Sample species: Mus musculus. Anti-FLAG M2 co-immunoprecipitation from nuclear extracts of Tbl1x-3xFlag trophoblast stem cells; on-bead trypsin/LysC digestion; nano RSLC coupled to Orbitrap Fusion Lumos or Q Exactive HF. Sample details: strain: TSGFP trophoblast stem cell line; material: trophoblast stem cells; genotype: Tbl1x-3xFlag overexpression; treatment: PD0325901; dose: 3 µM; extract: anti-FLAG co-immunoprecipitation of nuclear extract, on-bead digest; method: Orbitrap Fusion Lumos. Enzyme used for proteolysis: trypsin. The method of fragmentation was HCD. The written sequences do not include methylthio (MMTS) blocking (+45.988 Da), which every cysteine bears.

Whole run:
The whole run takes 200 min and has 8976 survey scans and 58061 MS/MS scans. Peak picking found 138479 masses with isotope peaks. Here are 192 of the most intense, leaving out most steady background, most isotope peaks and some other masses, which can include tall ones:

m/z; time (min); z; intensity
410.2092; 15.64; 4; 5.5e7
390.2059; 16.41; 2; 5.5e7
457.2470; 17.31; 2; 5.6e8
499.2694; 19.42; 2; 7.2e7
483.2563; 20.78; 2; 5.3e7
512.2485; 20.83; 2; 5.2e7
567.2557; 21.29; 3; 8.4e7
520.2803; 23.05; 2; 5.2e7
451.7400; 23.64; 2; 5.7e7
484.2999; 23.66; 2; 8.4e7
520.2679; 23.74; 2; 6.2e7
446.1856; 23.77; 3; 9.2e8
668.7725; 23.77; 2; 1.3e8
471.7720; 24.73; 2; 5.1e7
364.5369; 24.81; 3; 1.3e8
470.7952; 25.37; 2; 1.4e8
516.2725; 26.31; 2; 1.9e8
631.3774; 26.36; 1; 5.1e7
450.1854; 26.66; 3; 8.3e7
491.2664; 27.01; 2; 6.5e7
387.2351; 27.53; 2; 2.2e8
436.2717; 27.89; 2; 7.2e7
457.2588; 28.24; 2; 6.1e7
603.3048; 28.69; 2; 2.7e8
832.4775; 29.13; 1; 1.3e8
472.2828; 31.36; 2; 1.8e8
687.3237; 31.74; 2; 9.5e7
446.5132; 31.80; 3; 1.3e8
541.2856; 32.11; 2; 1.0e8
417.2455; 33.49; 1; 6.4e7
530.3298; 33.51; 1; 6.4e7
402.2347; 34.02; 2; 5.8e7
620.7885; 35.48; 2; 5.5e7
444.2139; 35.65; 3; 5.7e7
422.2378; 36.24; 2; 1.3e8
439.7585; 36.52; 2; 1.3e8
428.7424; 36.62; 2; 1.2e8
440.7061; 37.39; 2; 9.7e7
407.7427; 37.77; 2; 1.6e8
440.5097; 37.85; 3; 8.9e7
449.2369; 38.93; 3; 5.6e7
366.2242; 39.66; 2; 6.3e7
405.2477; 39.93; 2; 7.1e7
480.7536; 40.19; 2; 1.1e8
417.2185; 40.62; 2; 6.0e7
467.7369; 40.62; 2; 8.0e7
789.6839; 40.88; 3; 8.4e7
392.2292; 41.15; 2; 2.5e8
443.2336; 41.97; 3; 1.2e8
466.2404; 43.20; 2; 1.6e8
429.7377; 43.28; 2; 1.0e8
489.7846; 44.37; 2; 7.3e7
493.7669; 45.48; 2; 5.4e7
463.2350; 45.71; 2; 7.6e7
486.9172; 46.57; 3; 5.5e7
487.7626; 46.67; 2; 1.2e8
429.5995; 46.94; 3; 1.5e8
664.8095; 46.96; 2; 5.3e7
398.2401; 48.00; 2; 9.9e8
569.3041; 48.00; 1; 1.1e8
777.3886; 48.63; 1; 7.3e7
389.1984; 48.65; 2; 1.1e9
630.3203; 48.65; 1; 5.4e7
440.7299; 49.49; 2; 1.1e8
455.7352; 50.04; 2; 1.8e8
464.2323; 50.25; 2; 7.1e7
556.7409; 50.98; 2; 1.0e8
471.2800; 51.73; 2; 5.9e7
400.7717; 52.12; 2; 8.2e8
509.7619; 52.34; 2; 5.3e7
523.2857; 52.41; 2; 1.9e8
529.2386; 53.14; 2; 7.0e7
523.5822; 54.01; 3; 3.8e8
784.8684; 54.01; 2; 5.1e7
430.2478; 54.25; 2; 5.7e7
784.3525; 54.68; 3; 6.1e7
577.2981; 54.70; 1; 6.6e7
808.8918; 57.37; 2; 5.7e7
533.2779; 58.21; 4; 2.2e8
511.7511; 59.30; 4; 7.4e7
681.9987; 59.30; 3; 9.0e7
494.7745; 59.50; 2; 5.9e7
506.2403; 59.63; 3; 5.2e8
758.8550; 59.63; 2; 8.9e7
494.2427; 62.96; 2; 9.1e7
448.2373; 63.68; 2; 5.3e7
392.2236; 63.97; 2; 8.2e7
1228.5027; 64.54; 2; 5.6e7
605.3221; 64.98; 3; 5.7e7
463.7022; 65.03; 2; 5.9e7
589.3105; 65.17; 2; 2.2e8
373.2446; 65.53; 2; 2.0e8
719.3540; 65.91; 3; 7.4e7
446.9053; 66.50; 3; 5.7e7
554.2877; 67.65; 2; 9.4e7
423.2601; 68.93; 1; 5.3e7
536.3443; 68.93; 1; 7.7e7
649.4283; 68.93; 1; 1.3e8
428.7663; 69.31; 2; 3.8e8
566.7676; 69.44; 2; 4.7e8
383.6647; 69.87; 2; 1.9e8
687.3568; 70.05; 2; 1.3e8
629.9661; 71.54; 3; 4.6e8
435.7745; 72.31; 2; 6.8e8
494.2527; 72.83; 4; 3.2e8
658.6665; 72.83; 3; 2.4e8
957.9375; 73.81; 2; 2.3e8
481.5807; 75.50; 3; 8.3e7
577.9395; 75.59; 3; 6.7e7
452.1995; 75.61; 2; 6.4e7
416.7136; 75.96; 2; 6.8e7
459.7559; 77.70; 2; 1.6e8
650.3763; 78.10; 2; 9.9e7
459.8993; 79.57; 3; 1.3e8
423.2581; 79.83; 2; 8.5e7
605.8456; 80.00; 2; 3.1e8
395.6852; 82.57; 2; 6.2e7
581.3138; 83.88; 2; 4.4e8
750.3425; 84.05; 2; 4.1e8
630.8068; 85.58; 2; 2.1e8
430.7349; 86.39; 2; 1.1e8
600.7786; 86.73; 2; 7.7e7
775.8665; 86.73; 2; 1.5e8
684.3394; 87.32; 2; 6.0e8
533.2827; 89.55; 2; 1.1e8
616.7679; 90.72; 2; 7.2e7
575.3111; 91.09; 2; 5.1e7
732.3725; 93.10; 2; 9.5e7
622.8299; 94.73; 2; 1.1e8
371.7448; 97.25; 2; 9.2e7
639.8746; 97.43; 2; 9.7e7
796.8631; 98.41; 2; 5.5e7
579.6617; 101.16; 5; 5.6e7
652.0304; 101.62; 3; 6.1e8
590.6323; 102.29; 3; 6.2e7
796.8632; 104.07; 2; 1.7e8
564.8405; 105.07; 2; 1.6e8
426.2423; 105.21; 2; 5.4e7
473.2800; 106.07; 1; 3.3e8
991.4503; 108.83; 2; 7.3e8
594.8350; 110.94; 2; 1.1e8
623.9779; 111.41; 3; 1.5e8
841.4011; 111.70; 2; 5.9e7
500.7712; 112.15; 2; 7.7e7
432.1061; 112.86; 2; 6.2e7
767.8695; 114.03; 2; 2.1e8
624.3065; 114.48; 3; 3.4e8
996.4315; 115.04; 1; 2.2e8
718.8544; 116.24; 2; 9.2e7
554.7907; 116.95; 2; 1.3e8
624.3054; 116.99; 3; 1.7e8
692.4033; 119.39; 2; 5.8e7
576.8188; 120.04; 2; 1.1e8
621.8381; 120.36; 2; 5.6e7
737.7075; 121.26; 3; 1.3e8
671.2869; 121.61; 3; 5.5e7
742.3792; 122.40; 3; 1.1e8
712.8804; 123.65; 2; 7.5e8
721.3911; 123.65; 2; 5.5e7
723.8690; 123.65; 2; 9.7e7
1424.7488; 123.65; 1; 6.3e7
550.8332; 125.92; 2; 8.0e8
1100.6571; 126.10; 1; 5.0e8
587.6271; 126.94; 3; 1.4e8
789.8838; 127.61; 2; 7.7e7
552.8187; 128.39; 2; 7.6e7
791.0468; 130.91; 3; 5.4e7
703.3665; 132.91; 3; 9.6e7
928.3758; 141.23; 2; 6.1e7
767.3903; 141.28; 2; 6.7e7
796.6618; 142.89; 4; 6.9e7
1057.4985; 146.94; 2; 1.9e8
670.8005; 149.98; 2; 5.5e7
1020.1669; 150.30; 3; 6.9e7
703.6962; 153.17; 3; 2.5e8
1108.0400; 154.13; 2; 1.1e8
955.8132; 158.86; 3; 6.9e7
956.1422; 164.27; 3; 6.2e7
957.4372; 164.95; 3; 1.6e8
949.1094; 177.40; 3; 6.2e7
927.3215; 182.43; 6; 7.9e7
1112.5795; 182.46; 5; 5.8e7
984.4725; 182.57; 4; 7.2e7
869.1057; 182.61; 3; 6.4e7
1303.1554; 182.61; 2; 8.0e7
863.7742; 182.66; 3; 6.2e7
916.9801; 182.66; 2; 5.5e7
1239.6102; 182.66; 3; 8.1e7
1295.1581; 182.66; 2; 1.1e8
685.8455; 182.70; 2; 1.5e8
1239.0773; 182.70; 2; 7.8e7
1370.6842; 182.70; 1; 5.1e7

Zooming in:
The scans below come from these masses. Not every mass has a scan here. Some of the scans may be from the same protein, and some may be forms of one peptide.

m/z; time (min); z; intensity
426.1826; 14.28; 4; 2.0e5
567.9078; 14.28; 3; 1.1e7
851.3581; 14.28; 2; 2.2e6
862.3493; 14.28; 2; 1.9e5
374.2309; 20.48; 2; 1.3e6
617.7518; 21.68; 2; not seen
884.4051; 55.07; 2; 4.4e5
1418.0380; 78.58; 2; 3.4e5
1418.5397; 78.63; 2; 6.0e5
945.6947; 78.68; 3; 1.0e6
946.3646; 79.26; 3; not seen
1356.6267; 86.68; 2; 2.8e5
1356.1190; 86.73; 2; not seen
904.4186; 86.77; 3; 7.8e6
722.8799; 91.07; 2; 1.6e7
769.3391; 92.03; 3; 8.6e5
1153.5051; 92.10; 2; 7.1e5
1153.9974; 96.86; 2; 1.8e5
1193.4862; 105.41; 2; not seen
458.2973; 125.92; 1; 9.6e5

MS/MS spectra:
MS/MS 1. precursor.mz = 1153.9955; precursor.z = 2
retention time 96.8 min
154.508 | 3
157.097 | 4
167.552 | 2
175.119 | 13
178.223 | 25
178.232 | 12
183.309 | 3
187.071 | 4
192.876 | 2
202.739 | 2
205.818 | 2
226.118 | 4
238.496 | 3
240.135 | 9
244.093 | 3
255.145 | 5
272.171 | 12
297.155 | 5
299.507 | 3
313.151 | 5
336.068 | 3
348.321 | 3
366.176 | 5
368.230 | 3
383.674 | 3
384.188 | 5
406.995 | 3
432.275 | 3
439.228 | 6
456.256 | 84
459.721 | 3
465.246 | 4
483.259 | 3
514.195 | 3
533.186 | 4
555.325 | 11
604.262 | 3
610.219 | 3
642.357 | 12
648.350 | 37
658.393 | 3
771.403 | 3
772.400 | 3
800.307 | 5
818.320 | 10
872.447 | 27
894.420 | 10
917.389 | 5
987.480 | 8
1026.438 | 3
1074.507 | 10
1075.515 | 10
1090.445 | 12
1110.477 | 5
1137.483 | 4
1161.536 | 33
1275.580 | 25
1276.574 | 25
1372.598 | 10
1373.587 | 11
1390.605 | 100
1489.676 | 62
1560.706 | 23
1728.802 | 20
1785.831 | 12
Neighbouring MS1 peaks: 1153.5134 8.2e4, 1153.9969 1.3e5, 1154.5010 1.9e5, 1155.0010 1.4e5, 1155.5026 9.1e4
Matched peaks: 175.12 is y1 +R, 272.17 is y2 +P, 456.26 is y4 +PS, 555.33 is y5 +V, 642.36 is y6 +S, 771.40 is y7 +E, 872.45 is y8 +T, 987.48 is y9 +D, 1074.51 is y10 +S, 1161.54 is y11 +S, 1275.58 is y12 +N, 1390.61 is y13 +N(deam), 1489.68 is y14 +V, 1560.71 is y15 +A, 1728.80 is y17 +PA, 1785.83 is y18 +G, 157.10 is b2 +VG, 818.32 is b9, 917.39 is b10 +V, 255.15 is y2-17, 439.23 is y4-17, 1372.60 is y13-18, 1373.59 is y13-17, 800.31 is b9-18, 187.07 is internal GE, 226.12 is internal GPA, 240.14 is internal PAA, 297.16 is internal GPAA, 313.15 is internal SGPA, 336.07 is internal GEC, 1075.52 is y10 isotope, 1276.57 is y12 isotope
What it could be:
1) VGECSGPAAVN(deam)NSSDTESVPSPR (0.65)
2) VGECSGPAAVNN(deam)SSDTESVPSPR (0.30)
Localization is not certain.
From: Nuclear receptor corepressor 2 (Ncor2, Q9WU42)

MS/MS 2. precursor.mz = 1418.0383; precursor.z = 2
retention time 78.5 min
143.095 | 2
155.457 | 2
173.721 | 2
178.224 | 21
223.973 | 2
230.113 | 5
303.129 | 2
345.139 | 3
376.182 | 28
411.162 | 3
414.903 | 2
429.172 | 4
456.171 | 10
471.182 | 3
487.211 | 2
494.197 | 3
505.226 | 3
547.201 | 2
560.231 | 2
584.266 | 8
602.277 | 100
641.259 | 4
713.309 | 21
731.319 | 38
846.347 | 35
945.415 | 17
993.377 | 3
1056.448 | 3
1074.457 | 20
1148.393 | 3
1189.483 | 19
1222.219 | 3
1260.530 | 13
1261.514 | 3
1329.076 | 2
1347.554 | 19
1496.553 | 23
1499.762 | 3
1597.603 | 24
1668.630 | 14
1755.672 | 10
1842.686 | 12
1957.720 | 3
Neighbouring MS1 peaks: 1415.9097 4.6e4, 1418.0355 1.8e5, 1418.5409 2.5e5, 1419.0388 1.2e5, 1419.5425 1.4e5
Matched peaks: 376.18 is y4, 505.23 is y5 +E, 602.28 is y6 +P, 731.32 is y7 +E, 846.35 is y8 +D, 945.42 is y9 +V, 1074.46 is y10 +E, 1189.48 is y11 +D, 1260.53 is y12 +A, 1347.55 is y13 +S, 1496.55 is y14 +C, 1597.60 is y15 +T, 1668.63 is y16 +A, 1755.67 is y17 +S, 1842.69 is y18 +S, 1957.72 is y19 +D, 993.38 is b11, 487.21 is y5-18, 584.27 is y6-18, 713.31 is y7-18, 1056.45 is y10-18, 429.17 is b6-18, 230.11 is internal TQ, 303.13 is internal SSGA, 345.14 is internal TQD, 456.17 is internal PEGGD
What it could be:
1) GSSSGATQDSDSSATCSADEVDEPEGGDK (0.99)
From: Nuclear receptor corepressor 2 (Ncor2, Q9WU42)

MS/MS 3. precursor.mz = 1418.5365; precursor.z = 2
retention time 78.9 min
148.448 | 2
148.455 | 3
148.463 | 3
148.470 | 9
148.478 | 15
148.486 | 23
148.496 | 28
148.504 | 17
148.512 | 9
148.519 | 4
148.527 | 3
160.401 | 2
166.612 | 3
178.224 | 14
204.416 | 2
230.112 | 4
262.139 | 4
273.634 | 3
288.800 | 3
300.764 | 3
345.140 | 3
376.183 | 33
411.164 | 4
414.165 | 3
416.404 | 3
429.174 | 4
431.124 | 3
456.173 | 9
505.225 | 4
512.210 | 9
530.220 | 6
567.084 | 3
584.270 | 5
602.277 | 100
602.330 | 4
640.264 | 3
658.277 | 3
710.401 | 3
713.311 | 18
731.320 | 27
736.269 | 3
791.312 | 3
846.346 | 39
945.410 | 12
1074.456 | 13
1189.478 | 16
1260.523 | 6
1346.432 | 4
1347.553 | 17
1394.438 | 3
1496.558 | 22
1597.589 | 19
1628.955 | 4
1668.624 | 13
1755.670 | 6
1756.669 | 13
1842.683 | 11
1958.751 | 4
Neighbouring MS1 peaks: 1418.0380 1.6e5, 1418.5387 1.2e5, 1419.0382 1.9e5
Matched peaks: 262.14 is y2 +DK, 376.18 is y4 +GG, 505.23 is y5 +E, 602.28 is y6 +P, 731.32 is y7 +E, 846.35 is y8 +D, 945.41 is y9 +V, 1074.46 is y10 +E, 1189.48 is y11 +D, 1260.52 is y12 +A, 1347.55 is y13 +S, 1496.56 is y14 +C, 1597.59 is y15 +T, 1668.62 is y16 +A, 1755.67 is y17 +S, 1842.68 is y18 +S, 791.31 is b9, 584.27 is y6-18, 713.31 is y7-18, 429.17 is b6-18, 530.22 is b7-18, 658.28 is b8-18, 230.11 is internal TQ, 345.14 is internal TQD, 456.17 is internal PEGGD, 1756.67 is y17 isotope
What it could be:
1) GSSSGATQDSDSSATCSADEVDEPEGGDK picked at isotope +1 (0.99)
From: Nuclear receptor corepressor 2 (Ncor2, Q9WU42)

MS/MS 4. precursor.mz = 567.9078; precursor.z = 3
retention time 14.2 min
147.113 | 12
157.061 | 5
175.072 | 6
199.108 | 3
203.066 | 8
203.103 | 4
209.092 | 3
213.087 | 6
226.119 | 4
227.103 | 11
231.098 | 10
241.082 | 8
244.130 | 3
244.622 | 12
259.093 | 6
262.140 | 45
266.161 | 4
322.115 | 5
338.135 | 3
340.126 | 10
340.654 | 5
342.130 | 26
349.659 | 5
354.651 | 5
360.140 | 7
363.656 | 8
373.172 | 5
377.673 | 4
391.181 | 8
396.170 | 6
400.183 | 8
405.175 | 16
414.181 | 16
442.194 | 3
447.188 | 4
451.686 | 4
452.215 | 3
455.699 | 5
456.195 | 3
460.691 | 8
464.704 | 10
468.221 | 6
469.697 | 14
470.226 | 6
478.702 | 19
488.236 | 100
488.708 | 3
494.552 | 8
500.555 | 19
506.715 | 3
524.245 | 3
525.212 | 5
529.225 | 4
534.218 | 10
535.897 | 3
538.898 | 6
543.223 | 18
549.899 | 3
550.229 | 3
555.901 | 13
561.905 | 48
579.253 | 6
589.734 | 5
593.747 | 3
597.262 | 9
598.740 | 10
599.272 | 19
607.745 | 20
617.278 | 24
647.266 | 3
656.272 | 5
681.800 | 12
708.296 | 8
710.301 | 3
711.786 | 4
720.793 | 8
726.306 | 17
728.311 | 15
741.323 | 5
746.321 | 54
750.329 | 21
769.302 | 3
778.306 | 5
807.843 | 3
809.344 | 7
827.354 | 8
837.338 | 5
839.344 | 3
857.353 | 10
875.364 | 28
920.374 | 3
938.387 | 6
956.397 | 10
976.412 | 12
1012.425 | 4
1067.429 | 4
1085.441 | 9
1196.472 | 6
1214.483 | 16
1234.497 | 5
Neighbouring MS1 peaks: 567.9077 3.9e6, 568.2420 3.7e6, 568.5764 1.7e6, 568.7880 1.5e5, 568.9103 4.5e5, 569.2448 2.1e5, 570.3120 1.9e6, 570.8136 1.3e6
Matched peaks: 147.11 is y1 +K, 262.14 is y2 +D, 391.18 is y3 +E, 488.24 is y4 +P, 244.62 is y4^2, 617.28 is y5 +E, 746.32 is y6 +E, 875.36 is y7 +E, 976.41 is y8 +T, 488.71 is y8^2, 1234.50 is y10 +EE, 681.80 is y11^2 +K, 750.33 is y12^2 +H, 500.56 is y12^3, 807.84 is y13^2 +D, 538.90 is y13^3, 203.07 is b2 +SD, 340.13 is b3 +H, 468.22 is b4 +K, 597.26 is b5 +E, 726.31 is b6 +E, 363.66 is b6^2, 827.35 is b7 +T, 414.18 is b7^2, 956.40 is b8 +E, 478.70 is b8^2, 1085.44 is b9 +E, 543.22 is b9^2, 1214.48 is b10 +E, 607.75 is b10^2, 656.27 is b11^2 +P, 720.79 is b12^2 +E, 778.31 is b13^2 +D, 244.13 is y2-18, 373.17 is y3-18, 470.23 is y4-18, 599.27 is y5-18, 728.31 is y6-18, 857.35 is y7-18, 741.32 is y12-18^2, 322.12 is b3-18, 579.25 is b5-18, 708.30 is b6-18, 354.65 is b6-18^2, 809.34 is b7-18, 405.18 is b7-18^2, 938.39 is b8-18, 469.70 is b8-18^2, 1067.43 is b9-18, 534.22 is b9-18^2, 1196.47 is b10-18, 598.74 is b10-18^2, 647.27 is b11-18^2, 711.79 is b12-18^2, 769.30 is b13-18^2, 175.07 is a2, 561.91 is precursor-18^3, 199.11 is internal EP-28, 203.10 is internal ET-28, 209.09 is internal EP-18, 213.09 is internal ET-18, 227.10 is internal EP, 231.10 is internal ET, 241.08 is internal EE-18, 259.09 is internal EE, 266.16 is internal HK, 342.13 is internal PED, 360.14 is internal EET, 524.25 is internal HKEE
What it could be:
1) SDHKEETEEEPEDK (0.99)
From: Nuclear receptor corepressor 2 (Ncor2, Q9WU42)

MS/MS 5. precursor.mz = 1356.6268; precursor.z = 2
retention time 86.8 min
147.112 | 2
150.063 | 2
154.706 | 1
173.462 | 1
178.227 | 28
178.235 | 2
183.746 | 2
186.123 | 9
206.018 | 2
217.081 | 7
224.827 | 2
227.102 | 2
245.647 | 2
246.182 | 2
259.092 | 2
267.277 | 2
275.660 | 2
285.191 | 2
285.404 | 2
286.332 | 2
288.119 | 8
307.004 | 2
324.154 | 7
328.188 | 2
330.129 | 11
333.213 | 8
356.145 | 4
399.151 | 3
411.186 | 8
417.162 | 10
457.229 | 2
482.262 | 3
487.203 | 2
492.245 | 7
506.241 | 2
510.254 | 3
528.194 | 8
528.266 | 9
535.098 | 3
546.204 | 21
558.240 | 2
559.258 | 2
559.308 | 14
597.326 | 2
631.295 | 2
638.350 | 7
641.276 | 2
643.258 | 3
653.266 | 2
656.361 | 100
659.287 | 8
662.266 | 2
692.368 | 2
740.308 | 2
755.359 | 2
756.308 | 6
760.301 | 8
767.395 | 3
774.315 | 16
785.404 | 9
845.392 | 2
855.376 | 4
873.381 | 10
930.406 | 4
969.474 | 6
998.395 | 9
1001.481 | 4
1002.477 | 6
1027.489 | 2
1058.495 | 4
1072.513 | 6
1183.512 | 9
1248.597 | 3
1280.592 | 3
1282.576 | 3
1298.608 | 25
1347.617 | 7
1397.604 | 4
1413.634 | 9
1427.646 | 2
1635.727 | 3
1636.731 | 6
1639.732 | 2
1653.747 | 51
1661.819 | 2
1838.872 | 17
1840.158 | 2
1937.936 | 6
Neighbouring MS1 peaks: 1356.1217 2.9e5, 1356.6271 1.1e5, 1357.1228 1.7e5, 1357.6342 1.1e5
Matched peaks: 147.11 is y1 +K, 246.18 is y2 +V, 333.21 is y3 +S, 559.31 is y5 +PE, 656.36 is y6 +P, 785.40 is y7 +E, 1001.48 is y9 +SE, 1072.51 is y10 +A, 1298.61 is y12 +PE, 1427.65 is y13 +E, 1653.75 is y15 +PE, 1838.87 is y17 +GK, 1937.94 is y18 +V, 969.47 is y18^2, 217.08 is b2 +SE, 288.12 is b3 +A, 417.16 is b4 +E, 546.20 is b5 +E, 659.29 is b6 +I, 774.32 is b7 +D, 873.38 is b8 +V, 930.41 is b9 +G, 1058.50 is b10 +K, 1413.63 is b13 +PEE, 1639.73 is b15 +PE, 638.35 is y6-18, 767.40 is y7-18, 1280.59 is y12-18, 1635.73 is y15-18, 1636.73 is y15-17, 399.15 is b4-18, 528.19 is b5-18, 641.28 is b6-18, 756.31 is b7-18, 855.38 is b8-18, 631.30 is a6, 845.39 is a8, 1347.62 is precursor-17^2, 186.12 is internal GK, 227.10 is internal PE, 259.09 is internal EE, 285.19 is internal VGK, 324.15 is internal EPP, 328.19 is internal IDV, 330.13 is internal EAE, 356.15 is internal PEE, 411.19 is internal PPES, 457.23 is internal EIDV, 487.20 is internal EEID, 510.25 is internal PPESV, 643.26 is internal PEASEE, 1002.48 is y9 isotope
What it could be:
1) SEAEEIDVGKPEEPEASEEPPESVK picked at isotope +1 (0.99)
From: Nuclear receptor corepressor 2 (Ncor2, Q9WU42)

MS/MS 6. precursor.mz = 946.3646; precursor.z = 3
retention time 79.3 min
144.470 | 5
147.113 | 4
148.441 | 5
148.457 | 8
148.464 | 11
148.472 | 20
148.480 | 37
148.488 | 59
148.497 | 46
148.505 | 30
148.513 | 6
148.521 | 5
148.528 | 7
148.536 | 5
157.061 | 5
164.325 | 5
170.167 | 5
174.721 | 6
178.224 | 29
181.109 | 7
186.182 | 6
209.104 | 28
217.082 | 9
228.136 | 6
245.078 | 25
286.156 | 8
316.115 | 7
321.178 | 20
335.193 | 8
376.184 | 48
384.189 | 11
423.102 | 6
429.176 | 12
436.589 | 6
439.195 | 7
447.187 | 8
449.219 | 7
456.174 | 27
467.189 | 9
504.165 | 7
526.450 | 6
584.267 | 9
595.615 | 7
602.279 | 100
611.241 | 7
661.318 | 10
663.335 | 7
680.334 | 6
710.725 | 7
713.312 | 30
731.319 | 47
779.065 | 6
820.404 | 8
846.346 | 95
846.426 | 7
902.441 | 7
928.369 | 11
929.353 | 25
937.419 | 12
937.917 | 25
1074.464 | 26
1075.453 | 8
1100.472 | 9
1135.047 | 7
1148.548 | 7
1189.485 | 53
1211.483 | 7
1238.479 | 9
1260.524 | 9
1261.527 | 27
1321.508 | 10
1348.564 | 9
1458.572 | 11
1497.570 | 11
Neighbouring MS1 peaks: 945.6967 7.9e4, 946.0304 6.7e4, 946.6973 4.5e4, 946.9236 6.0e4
Matched peaks: 147.11 is y1 +K, 376.18 is y4 +GGD, 602.28 is y6 +PE, 731.32 is y7 +E, 846.35 is y8 +D, 1074.46 is y10 +EV, 1189.49 is y11 +D, 1260.52 is y12 +A, 447.19 is b6, 1238.48 is b14, 584.27 is y6-18, 713.31 is y7-18, 429.18 is b6-18, 1321.51 is b15-18, 316.12 is internal ADE, 423.10 is internal CSAD, 456.17 is internal PEGGD, 1261.53 is y12 isotope
What it could be:
1) GSSSGATQDSDSSATCSADEVDEPEGGDK picked at isotope +2 (0.90)
From: Nuclear receptor corepressor 2 (Ncor2, Q9WU42)

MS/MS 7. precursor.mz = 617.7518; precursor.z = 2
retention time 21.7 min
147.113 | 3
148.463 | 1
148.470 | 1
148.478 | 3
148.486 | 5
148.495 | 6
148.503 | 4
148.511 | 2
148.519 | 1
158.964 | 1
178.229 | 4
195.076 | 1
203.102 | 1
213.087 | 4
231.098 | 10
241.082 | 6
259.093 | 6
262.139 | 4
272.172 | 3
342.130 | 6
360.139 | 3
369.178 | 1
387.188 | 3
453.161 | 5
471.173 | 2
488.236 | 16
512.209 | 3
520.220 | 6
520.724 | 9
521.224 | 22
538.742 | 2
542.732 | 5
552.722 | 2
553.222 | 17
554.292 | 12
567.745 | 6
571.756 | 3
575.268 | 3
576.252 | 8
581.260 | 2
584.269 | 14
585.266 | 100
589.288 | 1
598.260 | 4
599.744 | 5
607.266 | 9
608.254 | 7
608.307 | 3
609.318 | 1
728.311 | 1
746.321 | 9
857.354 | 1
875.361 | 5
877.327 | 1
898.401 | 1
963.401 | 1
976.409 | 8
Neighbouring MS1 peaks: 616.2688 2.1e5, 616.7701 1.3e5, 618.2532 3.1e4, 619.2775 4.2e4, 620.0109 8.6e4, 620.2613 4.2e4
Relative to scan 4, the neutral mass is about 467.21 Da lighter. The peaks in common include that scan's y1, y2, y4, y6, y7 and y8. Shifted by that mass: that scan's b6 to 259.09 (b2 here), b7 to 360.14 (b3 here).
Matched peaks: 147.11 is y1 +K, 262.14 is y2 +D, 488.24 is y4 +PE, 746.32 is y6 +EE, 875.36 is y7 +E, 976.41 is y8 +T, 259.09 is b2 +EE, 360.14 is b3 +T, 728.31 is y6-18, 857.35 is y7-18, 241.08 is b2-18, 342.13 is b3-18, 471.17 is b4-18, 231.10 is a2
What it could be:
1) EETEEEPEDK (0.99)
From: Nuclear receptor corepressor 2 (Ncor2, Q9WU42)

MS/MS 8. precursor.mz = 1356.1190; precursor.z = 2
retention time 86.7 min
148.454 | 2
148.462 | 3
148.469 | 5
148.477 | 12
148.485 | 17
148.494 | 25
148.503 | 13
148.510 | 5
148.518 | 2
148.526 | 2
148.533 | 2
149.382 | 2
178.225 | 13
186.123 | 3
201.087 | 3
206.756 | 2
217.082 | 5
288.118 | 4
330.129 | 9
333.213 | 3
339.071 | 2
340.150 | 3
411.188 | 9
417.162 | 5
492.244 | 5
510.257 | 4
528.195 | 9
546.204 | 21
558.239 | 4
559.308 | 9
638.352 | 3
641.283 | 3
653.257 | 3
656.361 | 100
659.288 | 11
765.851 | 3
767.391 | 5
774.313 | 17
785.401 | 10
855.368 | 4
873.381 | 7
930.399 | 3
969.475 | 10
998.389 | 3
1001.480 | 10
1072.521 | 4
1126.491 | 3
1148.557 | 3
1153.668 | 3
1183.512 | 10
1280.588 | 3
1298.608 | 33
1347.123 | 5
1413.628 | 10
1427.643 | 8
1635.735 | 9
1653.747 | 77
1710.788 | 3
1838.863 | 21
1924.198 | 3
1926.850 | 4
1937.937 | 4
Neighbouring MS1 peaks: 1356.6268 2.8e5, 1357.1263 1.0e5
Matched peaks: 333.21 is y3 +SVK, 559.31 is y5 +PE, 656.36 is y6 +P, 785.40 is y7 +E, 1001.48 is y9 +SE, 1072.52 is y10 +A, 1298.61 is y12 +PE, 1427.64 is y13 +E, 1653.75 is y15 +PE, 1838.86 is y17 +GK, 1937.94 is y18 +V, 969.48 is y18^2, 217.08 is b2 +SE, 288.12 is b3 +A, 417.16 is b4 +E, 546.20 is b5 +E, 659.29 is b6 +I, 774.31 is b7 +D, 873.38 is b8 +V, 930.40 is b9 +G, 1413.63 is b13, 1710.79 is b16 +PEA, 1926.85 is b18 +SE, 638.35 is y6-18, 767.39 is y7-18, 1280.59 is y12-18, 1635.74 is y15-18, 528.20 is b5-18, 641.28 is b6-18, 855.37 is b8-18, 1347.12 is precursor-18^2, 186.12 is internal GK, 201.09 is internal EA, 330.13 is internal EAE, 411.19 is internal PPES, 510.26 is internal PPESV
What it could be:
1) SEAEEIDVGKPEEPEASEEPPESVK (0.99)
From: Nuclear receptor corepressor 2 (Ncor2, Q9WU42)

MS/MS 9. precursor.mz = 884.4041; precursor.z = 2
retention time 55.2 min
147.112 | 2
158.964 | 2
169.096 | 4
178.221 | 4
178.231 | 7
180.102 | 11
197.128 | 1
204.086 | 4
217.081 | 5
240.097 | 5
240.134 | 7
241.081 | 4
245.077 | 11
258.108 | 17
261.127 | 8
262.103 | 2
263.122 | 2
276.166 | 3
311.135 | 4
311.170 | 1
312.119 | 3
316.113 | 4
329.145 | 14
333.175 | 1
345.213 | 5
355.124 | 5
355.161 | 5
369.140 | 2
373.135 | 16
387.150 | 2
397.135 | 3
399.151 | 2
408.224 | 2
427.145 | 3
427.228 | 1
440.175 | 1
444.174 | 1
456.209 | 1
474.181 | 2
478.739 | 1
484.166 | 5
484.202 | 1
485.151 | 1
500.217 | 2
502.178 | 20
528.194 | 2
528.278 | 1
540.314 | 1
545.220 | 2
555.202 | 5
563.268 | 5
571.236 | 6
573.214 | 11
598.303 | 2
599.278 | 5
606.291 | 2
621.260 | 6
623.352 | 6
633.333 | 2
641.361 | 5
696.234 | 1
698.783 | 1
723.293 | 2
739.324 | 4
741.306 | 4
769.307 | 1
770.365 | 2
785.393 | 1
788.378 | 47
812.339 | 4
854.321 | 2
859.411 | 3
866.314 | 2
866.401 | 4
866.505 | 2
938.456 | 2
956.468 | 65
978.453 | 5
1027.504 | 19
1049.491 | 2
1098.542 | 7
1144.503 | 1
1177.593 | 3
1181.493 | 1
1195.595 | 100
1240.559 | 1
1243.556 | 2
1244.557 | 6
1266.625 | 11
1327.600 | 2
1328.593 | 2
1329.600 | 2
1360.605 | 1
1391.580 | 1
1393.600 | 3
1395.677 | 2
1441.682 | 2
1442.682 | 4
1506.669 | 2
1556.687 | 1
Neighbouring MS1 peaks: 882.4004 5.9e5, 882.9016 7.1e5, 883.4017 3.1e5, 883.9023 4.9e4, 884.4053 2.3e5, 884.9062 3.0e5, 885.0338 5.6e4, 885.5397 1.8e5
Matched peaks: 147.11 is y1 +K, 333.18 is y3 +DA, 563.27 is y5 +TE, 788.38 is y7 +PQ, 859.41 is y8 +A, 956.47 is y9 +P, 478.74 is y9^2, 1027.50 is y10 +A, 1098.54 is y11 +A, 1195.60 is y12 +P, 598.30 is y12^2, 1266.63 is y13 +A, 1395.68 is y14 +E, 245.08 is b2 +DE, 373.14 is b3 +Q, 502.18 is b4 +E, 573.21 is b5 +A, 741.31 is b7 +PA, 812.34 is b8 +A, 770.37 is y7-18, 938.46 is y9-18, 1177.59 is y12-18, 355.12 is b3-18, 484.17 is b4-18, 485.15 is b4-17, 555.20 is b5-18, 723.29 is b7-18, 217.08 is a2, 474.18 is a4, 545.22 is a5, 169.10 is internal AP, 240.10 is internal EQ-18, 240.13 is internal APA, 258.11 is internal EQ, 311.14 is internal QEA-18, 311.17 is internal APAA, 316.11 is internal EDA, 329.15 is internal QEA, 369.14 is internal EQE-18, 387.15 is internal EQE, 408.22 is internal PAAPA, 456.21 is internal PQTE, 571.24 is internal PQTED
What it could be:
1) DEQEAPAAPAPQTEDAK (0.99)
From: Nuclear receptor corepressor 2 (Ncor2, Q9WU42)

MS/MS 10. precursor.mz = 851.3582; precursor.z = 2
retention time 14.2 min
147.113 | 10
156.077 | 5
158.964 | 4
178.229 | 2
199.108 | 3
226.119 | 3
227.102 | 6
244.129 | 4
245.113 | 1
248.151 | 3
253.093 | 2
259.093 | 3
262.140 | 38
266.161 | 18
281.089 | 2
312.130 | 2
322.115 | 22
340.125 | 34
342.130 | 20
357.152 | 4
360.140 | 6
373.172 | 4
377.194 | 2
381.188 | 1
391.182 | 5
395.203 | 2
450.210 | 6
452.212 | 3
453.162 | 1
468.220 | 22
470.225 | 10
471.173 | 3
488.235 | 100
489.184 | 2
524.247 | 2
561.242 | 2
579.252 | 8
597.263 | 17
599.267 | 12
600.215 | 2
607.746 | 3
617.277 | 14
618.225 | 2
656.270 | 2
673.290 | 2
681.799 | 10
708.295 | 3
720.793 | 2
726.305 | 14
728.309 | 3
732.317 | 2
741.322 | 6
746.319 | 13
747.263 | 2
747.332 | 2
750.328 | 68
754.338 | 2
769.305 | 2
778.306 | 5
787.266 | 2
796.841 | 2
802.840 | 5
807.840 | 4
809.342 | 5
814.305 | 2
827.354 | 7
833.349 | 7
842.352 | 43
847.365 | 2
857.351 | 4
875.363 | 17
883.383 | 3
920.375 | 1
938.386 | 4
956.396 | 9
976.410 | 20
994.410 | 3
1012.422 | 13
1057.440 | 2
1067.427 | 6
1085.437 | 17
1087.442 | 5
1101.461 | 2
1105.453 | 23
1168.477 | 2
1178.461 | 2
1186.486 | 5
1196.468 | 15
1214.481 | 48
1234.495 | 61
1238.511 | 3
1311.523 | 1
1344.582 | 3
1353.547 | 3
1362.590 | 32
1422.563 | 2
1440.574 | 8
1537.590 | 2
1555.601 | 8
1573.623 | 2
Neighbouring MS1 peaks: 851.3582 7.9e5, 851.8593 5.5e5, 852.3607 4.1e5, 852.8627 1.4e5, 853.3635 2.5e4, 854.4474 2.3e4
Same neutral mass as scan 4, at another charge and at about the same time. Shared peaks include that scan's y5, y6, y7, y8, y10, y11^2, y12^2 and y13^2.
Matched peaks: 147.11 is y1 +K, 262.14 is y2 +D, 391.18 is y3 +E, 488.24 is y4 +P, 617.28 is y5 +E, 746.32 is y6 +E, 875.36 is y7 +E, 976.41 is y8 +T, 1105.45 is y9 +E, 1234.50 is y10 +E, 1362.59 is y11 +K, 681.80 is y11^2, 750.33 is y12^2 +H, 807.84 is y13^2 +D, 340.13 is b3 +SDH, 468.22 is b4 +K, 597.26 is b5 +E, 726.31 is b6 +E, 827.35 is b7 +T, 956.40 is b8 +E, 1085.44 is b9 +E, 1214.48 is b10 +E, 607.75 is b10^2, 1311.52 is b11 +P, 656.27 is b11^2, 1440.57 is b12 +E, 720.79 is b12^2, 1555.60 is b13 +D, 778.31 is b13^2, 244.13 is y2-18, 245.11 is y2-17, 373.17 is y3-18, 470.23 is y4-18, 599.27 is y5-18, 728.31 is y6-18, 857.35 is y7-18, 1087.44 is y9-18, 1344.58 is y11-18, 673.29 is y11-17^2, 741.32 is y12-18^2, 322.12 is b3-18, 450.21 is b4-18, 579.25 is b5-18, 708.30 is b6-18, 809.34 is b7-18, 938.39 is b8-18, 1067.43 is b9-18, 1196.47 is b10-18, 1422.56 is b12-18, 1537.59 is b13-18, 769.31 is b13-18^2, 312.13 is a3, 1057.44 is a9, 1186.49 is a10, 842.35 is precursor-18^2, 199.11 is internal EP-28, 227.10 is internal EP, 253.09 is internal DH, 259.09 is internal EE, 266.16 is internal HK, 342.13 is internal PED, 360.14 is internal EET, 377.19 is internal HKE-18, 381.19 is internal DHK, 395.20 is internal HKE, 471.17 is internal EPED, 489.18 is internal EETE, 524.25 is internal HKEE
What it could be:
1) SDHKEETEEEPEDK (0.99)
From: Nuclear receptor corepressor 2 (Ncor2, Q9WU42)

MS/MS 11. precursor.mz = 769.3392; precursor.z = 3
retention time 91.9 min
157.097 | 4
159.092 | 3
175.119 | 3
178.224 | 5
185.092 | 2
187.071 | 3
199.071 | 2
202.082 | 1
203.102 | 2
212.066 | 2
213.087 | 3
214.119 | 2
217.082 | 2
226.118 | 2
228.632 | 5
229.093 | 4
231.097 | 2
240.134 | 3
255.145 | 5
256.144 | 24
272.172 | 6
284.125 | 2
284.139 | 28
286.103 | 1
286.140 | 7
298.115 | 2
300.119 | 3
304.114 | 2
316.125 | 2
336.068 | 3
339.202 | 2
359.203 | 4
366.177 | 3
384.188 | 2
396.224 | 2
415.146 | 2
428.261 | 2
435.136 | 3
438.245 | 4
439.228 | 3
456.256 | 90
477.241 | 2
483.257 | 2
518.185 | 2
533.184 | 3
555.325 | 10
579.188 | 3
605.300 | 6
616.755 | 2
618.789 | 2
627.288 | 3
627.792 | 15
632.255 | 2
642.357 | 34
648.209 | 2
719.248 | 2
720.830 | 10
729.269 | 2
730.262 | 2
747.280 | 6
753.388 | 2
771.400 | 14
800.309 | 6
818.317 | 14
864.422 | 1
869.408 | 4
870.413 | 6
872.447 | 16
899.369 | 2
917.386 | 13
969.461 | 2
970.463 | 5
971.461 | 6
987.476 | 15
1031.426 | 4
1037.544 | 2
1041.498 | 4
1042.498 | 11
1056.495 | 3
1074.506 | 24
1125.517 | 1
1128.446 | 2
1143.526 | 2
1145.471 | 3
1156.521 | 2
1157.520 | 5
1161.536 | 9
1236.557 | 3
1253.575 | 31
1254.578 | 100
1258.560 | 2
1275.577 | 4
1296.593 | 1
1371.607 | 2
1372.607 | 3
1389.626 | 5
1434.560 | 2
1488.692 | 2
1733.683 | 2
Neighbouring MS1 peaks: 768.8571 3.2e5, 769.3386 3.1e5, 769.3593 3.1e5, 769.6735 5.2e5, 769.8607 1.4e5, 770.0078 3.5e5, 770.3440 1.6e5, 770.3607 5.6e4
Matched peaks: 175.12 is y1 +R, 272.17 is y2 +P, 359.20 is y3 +S, 456.26 is y4 +P, 228.63 is y4^2, 555.33 is y5 +V, 642.36 is y6 +S, 771.40 is y7 +E, 872.45 is y8 +T, 987.48 is y9 +D, 1074.51 is y10 +S, 1161.54 is y11 +S, 1275.58 is y12 +N, 1389.63 is y13 +N, 1488.69 is y14 +V, 157.10 is b2 +VG, 286.14 is b3 +E, 435.14 is b4 +C, 579.19 is b6 +SG, 747.28 is b8 +PA, 818.32 is b9 +A, 917.39 is b10 +V, 1031.43 is b11 +N, 1145.47 is b12 +N, 1434.56 is b15 +SSD, 255.15 is y2-17, 438.25 is y4-18, 439.23 is y4-17, 753.39 is y7-18, 969.46 is y9-18, 1056.50 is y10-18, 1143.53 is y11-18, 1258.56 is y12-17, 1371.61 is y13-18, 1372.61 is y13-17, 729.27 is b8-18, 800.31 is b9-18, 899.37 is b10-18, 1128.45 is b12-17, 1733.68 is b18-18, 185.09 is internal PS, 187.07 is internal GE, 199.07 is internal DT-18, 202.08 is internal NS, 203.10 is internal TE-28, 213.09 is internal TE-18, 214.12 is internal VN, 217.08 is internal DT, 226.12 is internal GPA, 229.09 is internal NN, 231.10 is internal TE, 240.13 is internal PAA, 286.10 is internal SDT-18, 298.12 is internal NNS-18, 304.11 is internal SDT, 316.13 is internal NNS, 336.07 is internal GEC, 339.20 is internal PAAV
What it could be:
1) VGECSGPAAVNNSSDTESVPSPR (0.99)
From: Nuclear receptor corepressor 2 (Ncor2, Q9WU42)

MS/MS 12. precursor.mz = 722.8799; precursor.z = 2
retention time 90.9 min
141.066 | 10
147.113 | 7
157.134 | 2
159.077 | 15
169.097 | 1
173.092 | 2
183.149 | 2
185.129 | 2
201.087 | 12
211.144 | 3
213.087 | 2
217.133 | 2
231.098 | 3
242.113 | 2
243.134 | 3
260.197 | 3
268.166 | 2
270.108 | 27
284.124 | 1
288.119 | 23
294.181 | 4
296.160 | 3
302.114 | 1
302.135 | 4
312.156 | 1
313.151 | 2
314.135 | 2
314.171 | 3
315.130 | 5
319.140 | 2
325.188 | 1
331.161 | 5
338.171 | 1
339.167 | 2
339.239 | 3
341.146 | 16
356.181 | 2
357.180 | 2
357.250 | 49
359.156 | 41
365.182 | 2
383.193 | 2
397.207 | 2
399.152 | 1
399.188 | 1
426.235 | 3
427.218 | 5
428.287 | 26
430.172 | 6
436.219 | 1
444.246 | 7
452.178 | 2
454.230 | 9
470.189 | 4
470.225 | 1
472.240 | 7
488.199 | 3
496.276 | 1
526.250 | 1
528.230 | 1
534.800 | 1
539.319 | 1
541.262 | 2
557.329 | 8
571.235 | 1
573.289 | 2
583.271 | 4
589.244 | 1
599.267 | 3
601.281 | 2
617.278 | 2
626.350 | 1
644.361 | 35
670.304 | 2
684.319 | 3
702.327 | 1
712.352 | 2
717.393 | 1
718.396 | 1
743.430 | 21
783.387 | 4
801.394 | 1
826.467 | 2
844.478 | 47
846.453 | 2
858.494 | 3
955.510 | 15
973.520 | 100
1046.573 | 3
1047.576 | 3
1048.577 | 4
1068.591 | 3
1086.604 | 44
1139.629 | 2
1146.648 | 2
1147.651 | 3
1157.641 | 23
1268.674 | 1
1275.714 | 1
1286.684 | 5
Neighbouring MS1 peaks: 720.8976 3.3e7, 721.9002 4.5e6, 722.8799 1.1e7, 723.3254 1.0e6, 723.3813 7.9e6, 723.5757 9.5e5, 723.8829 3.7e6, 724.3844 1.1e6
Matched peaks: 147.11 is y1 +K, 260.20 is y2 +L, 357.25 is y3 +P, 428.29 is y4 +A, 557.33 is y5 +E, 644.36 is y6 +S, 743.43 is y7 +V, 844.48 is y8 +T, 973.52 is y9 +E, 1086.60 is y10 +I, 1157.64 is y11 +A, 1286.68 is y12 +E, 159.08 is b2 +GT, 288.12 is b3 +E, 359.16 is b4 +A, 472.24 is b5 +I, 601.28 is b6 +E, 702.33 is b7 +T, 801.39 is b8 +V, 339.24 is y3-18, 539.32 is y5-18, 626.35 is y6-18, 826.47 is y8-18, 955.51 is y9-18, 1068.59 is y10-18, 534.80 is y10-18^2, 1139.63 is y11-18, 1268.67 is y12-18, 141.07 is b2-18, 270.11 is b3-18, 341.15 is b4-18, 454.23 is b5-18, 583.27 is b6-18, 684.32 is b7-18, 783.39 is b8-18, 331.16 is a4, 444.25 is a5, 573.29 is a6, 157.13 is internal AI-28, 169.10 is internal AP, 173.09 is internal EA-28, 183.15 is internal PL-28, 185.13 is internal AI, 201.09 is internal EA, 211.14 is internal PL, 213.09 is internal TE-18, 231.10 is internal TE, 243.13 is internal IE, 284.12 is internal TEA-18, 296.16 is internal EAI-18, 302.14 is internal TEA, 314.17 is internal EAI
What it could be:
1) GTEAIETVSEAPLK (0.99)
From: Nuclear receptor corepressor 2 (Ncor2, Q9WU42)

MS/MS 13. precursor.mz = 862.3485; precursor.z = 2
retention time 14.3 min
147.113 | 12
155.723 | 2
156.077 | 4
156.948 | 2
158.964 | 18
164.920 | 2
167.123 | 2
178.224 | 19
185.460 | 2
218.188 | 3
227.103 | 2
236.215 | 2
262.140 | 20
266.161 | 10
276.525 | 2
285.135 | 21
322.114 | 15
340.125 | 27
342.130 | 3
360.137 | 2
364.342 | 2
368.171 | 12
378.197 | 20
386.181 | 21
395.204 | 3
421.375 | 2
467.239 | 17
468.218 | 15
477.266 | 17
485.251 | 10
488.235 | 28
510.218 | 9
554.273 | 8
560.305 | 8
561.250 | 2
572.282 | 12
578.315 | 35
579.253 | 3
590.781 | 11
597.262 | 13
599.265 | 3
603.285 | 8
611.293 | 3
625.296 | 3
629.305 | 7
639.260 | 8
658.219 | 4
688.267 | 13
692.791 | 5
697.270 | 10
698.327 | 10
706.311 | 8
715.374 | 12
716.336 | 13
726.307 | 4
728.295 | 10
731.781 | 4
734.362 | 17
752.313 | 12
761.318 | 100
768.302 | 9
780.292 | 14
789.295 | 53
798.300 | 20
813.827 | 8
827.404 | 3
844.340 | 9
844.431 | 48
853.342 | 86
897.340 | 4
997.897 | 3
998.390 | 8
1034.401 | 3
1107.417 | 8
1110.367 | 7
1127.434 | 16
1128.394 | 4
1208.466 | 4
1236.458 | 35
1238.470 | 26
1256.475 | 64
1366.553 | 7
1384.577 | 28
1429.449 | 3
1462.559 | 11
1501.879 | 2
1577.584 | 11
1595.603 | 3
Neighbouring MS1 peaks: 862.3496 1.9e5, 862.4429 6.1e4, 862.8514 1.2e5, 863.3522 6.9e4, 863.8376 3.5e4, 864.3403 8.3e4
Relative to scan 10, the neutral mass is about 21.98 Da heavier. The peaks in common include that scan's b3, b4, b5, b6, y1, y2 and y4. Moved by the same mass, divided by the ion's charge: scan 10's b10 to 1236.46, b12 to 1462.56, b12^2 to 731.78, b13 to 1577.58, b13^2 to 789.30.
Matched peaks: 147.11 is y1 +K, 262.14 is y2 +D, 488.24 is y4 +PE, 639.26 is y5 +E(na), 768.30 is y6 +E, 897.34 is y7 +E, 998.39 is y8 +T, 1127.43 is y9 +E, 1256.48 is y10 +E, 1384.58 is y11 +K, 692.79 is y11^2, 761.32 is y12^2 +H, 340.13 is b3 +SDH, 468.22 is b4 +K, 597.26 is b5 +E, 726.31 is b6 +E, 1236.46 is b10, 1462.56 is b12 +PE, 731.78 is b12^2, 1577.58 is b13 +D, 789.30 is b13^2, 1238.47 is y10-18, 1366.55 is y11-18, 752.31 is y12-18^2, 322.11 is b3-18, 579.25 is b5-18, 780.29 is b13-18^2, 1208.47 is a10, 853.34 is precursor-18^2, 227.10 is internal PE, 266.16 is internal HK, 342.13 is internal PED, 360.14 is internal EET, 395.20 is internal HKE
What it could be:
1) SDHKEETEEEPEDK + a sodium ion in place of a proton (+21.982 Da) (site open) (0.90)
From: Nuclear receptor corepressor 2 (Ncor2, Q9WU42)

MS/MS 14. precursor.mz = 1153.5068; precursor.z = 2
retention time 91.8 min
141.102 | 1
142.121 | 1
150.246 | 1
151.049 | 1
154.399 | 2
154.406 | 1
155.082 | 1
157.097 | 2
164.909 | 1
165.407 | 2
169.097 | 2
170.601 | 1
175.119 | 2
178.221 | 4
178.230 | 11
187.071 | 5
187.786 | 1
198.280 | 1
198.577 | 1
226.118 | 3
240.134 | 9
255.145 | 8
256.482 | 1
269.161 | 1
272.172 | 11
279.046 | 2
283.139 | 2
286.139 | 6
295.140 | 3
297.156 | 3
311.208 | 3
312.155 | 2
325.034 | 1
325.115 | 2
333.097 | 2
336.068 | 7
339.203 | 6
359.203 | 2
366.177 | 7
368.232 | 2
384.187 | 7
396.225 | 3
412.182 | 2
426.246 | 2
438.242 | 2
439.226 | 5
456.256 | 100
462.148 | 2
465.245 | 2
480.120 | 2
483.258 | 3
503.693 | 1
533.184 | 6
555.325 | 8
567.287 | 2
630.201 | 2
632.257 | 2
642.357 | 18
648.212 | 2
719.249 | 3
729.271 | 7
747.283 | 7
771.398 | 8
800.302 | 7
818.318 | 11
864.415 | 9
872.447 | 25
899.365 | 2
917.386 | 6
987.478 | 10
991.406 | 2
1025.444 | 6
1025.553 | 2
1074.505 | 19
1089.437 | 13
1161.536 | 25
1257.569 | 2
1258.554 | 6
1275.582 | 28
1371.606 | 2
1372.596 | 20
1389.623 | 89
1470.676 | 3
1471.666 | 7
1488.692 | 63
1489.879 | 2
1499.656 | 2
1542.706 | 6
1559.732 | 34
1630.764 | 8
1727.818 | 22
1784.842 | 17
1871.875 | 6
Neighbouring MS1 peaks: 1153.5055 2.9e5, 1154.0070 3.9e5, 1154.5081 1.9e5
The same neutral mass as scan 11, in a different charge state and at about the same time. The peaks in common include scan 11's y7, y8, y9, y10, y11, y12, y13 and y14.
Matched peaks: 175.12 is y1 +R, 272.17 is y2 +P, 359.20 is y3 +S, 456.26 is y4 +P, 555.33 is y5 +V, 642.36 is y6 +S, 771.40 is y7 +E, 872.45 is y8 +T, 987.48 is y9 +D, 1074.51 is y10 +S, 1161.54 is y11 +S, 1275.58 is y12 +N, 1389.62 is y13 +N, 1488.69 is y14 +V, 1559.73 is y15 +A, 1630.76 is y16 +A, 1727.82 is y17 +P, 864.42 is y17^2, 1784.84 is y18 +G, 1871.88 is y19 +S, 157.10 is b2 +VG, 286.14 is b3 +E, 747.28 is b8, 818.32 is b9 +A, 917.39 is b10 +V, 255.15 is y2-17, 438.24 is y4-18, 439.23 is y4-17, 1257.57 is y12-18, 1258.55 is y12-17, 1371.61 is y13-18, 1372.60 is y13-17, 1470.68 is y14-18, 1471.67 is y14-17, 1542.71 is y15-17, 729.27 is b8-18, 800.30 is b9-18, 141.10 is internal PA-28, 155.08 is internal GP, 169.10 is internal PA, 187.07 is internal GE, 226.12 is internal GPA, 240.13 is internal PAA, 279.05 is internal EC, 297.16 is internal GPAA, 336.07 is internal GEC, 339.20 is internal PAAV, 567.29 is internal PAAVNN
What it could be:
1) VGECSGPAAVNNSSDTESVPSPR (0.99)
From: Nuclear receptor corepressor 2 (Ncor2, Q9WU42)

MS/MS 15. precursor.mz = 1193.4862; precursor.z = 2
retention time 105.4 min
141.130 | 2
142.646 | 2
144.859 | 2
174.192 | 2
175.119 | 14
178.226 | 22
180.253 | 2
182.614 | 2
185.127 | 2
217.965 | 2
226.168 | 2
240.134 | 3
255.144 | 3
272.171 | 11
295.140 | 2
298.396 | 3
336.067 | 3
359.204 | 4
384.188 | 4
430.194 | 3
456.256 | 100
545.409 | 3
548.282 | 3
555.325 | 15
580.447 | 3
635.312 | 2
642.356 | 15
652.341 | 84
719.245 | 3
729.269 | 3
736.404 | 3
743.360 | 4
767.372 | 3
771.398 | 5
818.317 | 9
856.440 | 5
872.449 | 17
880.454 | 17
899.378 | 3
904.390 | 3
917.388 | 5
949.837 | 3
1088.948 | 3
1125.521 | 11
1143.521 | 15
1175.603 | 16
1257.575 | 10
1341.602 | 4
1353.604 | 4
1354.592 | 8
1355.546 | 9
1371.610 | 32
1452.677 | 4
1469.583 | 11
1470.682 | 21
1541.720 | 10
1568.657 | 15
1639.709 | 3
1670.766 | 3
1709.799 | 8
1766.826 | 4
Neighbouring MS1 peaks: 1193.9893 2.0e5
Against scan 14, the neutral mass is about 79.96 Da heavier. Shared peaks include that scan's y1, y2, y3, y4, y5, y6, y7 and y8. Moved by the same mass, divided by the ion's charge: scan 14's y12 to 1355.55, y13 to 1469.58, y14 to 1568.66, y15 to 1639.71, y17^2 to 904.39.
Matched peaks: 175.12 is y1 +R, 272.17 is y2 +P, 359.20 is y3 +S, 456.26 is y4 +P, 555.33 is y5 +V, 642.36 is y6 +S, 771.40 is y7 +E, 872.45 is y8 +T, 1355.55 is y12, 1469.58 is y13 +N, 1568.66 is y14 +V, 1639.71 is y15 +A, 904.39 is y17^2 +PA, 818.32 is b9, 917.39 is b10 +V, 255.14 is y2-17, 1143.52 is y11-98, 1257.58 is y12-98, 1371.61 is y13-98, 1470.68 is y14-98, 1541.72 is y15-98, 1709.80 is y17-98, 1766.83 is y18-98, 729.27 is b8-18, 899.38 is b10-18, 240.13 is internal PAA, 336.07 is internal GEC
What it could be:
1) VGECSGPAAVNNSS(ph)DTESVPSPR (0.60)
2) VGECSGPAAVNNS(ph)SDTESVPSPR (0.40)
Localization is not certain.
From: Nuclear receptor corepressor 2 (Ncor2, Q9WU42)

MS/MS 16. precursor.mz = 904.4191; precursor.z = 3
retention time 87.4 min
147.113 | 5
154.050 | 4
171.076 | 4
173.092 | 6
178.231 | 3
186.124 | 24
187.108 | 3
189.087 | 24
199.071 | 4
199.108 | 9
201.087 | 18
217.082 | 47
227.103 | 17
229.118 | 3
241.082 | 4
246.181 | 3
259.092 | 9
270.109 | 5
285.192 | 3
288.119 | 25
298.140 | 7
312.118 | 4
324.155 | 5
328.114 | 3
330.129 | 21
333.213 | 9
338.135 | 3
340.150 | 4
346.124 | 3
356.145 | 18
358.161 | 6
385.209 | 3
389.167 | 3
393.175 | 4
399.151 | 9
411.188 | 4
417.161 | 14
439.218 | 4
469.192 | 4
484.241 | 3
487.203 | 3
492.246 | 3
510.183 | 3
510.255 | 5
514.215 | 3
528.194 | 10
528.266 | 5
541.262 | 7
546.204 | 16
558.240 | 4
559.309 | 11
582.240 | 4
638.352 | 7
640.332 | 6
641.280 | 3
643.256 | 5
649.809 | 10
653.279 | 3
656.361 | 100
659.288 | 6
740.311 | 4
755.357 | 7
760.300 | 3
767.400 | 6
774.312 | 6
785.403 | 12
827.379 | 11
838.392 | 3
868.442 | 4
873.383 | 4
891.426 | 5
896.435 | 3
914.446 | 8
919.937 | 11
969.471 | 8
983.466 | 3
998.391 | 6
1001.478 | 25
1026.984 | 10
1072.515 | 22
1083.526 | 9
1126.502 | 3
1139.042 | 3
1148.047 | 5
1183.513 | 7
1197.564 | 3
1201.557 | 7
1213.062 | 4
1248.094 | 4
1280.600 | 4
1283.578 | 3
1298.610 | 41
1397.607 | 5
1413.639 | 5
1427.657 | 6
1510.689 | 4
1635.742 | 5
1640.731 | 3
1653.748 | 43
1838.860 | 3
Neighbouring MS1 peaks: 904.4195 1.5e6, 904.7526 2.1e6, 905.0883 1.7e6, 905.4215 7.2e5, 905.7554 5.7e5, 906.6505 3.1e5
Same neutral mass as scan 8, in a different charge state. The peaks in common include that scan's y7, y9, y10, y12, y13, y15, y17 and y18^2.
Matched peaks: 147.11 is y1 +K, 246.18 is y2 +V, 333.21 is y3 +S, 559.31 is y5 +PE, 656.36 is y6 +P, 785.40 is y7 +E, 914.45 is y8 +E, 1001.48 is y9 +S, 1072.52 is y10 +A, 1201.56 is y11 +E, 1298.61 is y12 +P, 649.81 is y12^2, 1427.66 is y13 +E, 1653.75 is y15 +PE, 827.38 is y15^2, 891.43 is y16^2 +K, 1838.86 is y17 +G, 919.94 is y17^2, 969.47 is y18^2 +V, 1026.98 is y19^2 +D, 1083.53 is y20^2 +I, 1148.05 is y21^2 +E, 1248.09 is y23^2 +AE, 217.08 is b2 +SE, 288.12 is b3 +A, 417.16 is b4 +E, 546.20 is b5 +E, 659.29 is b6 +I, 774.31 is b7 +D, 873.38 is b8 +V, 1413.64 is b13, 1510.69 is b14 +P, 638.35 is y6-18, 767.40 is y7-18, 896.44 is y8-18, 983.47 is y9-18, 1280.60 is y12-18, 1635.74 is y15-18, 1139.04 is y21-18^2, 199.07 is b2-18, 270.11 is b3-18, 399.15 is b4-18, 528.19 is b5-18, 641.28 is b6-18, 189.09 is a2, 389.17 is a4, 173.09 is internal EA-28, 186.12 is internal GK, 187.11 is internal SV, 199.11 is internal PE-28, 201.09 is internal EA, 227.10 is internal PE, 229.12 is internal ID, 241.08 is internal EE-18, 259.09 is internal EE, 285.19 is internal VGK, 298.14 is internal PEA, 312.12 is internal EAE-18, 324.16 is internal EPP, 328.11 is internal SEE-18, 330.13 is internal EAE, 338.14 is internal PEE-18, 340.15 is internal EID-18, 346.12 is internal SEE, 356.15 is internal PEE, 358.16 is internal EID, 385.21 is internal IDVG, 411.19 is internal PPES, 484.24 is internal KPEE, 487.20 is internal EEID, 510.26 is internal PPESV, 514.22 is internal PEASE, 582.24 is internal PEEPE, 643.26 is internal PEASEE, 653.28 is internal PEEPEA
What it could be:
1) SEAEEIDVGKPEEPEASEEPPESVK (0.99)
From: Nuclear receptor corepressor 2 (Ncor2, Q9WU42)

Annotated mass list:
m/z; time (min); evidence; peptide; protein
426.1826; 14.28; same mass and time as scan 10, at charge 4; SDHKEETEEEPEDK; Ncor2
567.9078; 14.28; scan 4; SDHKEETEEEPEDK; Ncor2
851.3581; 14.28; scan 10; SDHKEETEEEPEDK; Ncor2
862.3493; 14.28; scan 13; SDHKEETEEEPEDK + a sodium ion in place of a proton (+21.982 Da) (site open); Ncor2
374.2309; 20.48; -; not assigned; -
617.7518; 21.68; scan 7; EETEEEPEDK; Ncor2
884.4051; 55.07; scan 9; DEQEAPAAPAPQTEDAK; Ncor2
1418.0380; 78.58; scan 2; GSSSGATQDSDSSATCSADEVDEPEGGDK; Ncor2
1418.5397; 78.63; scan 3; GSSSGATQDSDSSATCSADEVDEPEGGDK picked at isotope +1; Ncor2
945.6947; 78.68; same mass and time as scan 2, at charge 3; GSSSGATQDSDSSATCSADEVDEPEGGDK; Ncor2
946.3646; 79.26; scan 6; GSSSGATQDSDSSATCSADEVDEPEGGDK picked at isotope +2; Ncor2
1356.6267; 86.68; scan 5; SEAEEIDVGKPEEPEASEEPPESVK picked at isotope +1; Ncor2
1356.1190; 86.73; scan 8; SEAEEIDVGKPEEPEASEEPPESVK; Ncor2
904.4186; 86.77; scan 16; SEAEEIDVGKPEEPEASEEPPESVK; Ncor2
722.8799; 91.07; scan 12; GTEAIETVSEAPLK; Ncor2
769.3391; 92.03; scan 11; VGECSGPAAVNNSSDTESVPSPR; Ncor2
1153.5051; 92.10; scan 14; VGECSGPAAVNNSSDTESVPSPR; Ncor2
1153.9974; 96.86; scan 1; VGECSGPAAVN(deam)NSSDTESVPSPR (site uncertain); Ncor2
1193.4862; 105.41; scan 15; VGECSGPAAVNNSS(ph)DTESVPSPR (site uncertain); Ncor2
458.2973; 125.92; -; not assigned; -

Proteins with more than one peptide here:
- Scans 1, 2, 3, 4, 5, 6, 7, 8, 9, 10, 11, 12, 13, 14, 15 and 16: 7 peptides of Nuclear receptor corepressor 2 (Ncor2, Q9WU42). These scans cover residues 730-752, 818-834, 838-876, 879-892 and 905-933 of its 2472 residues.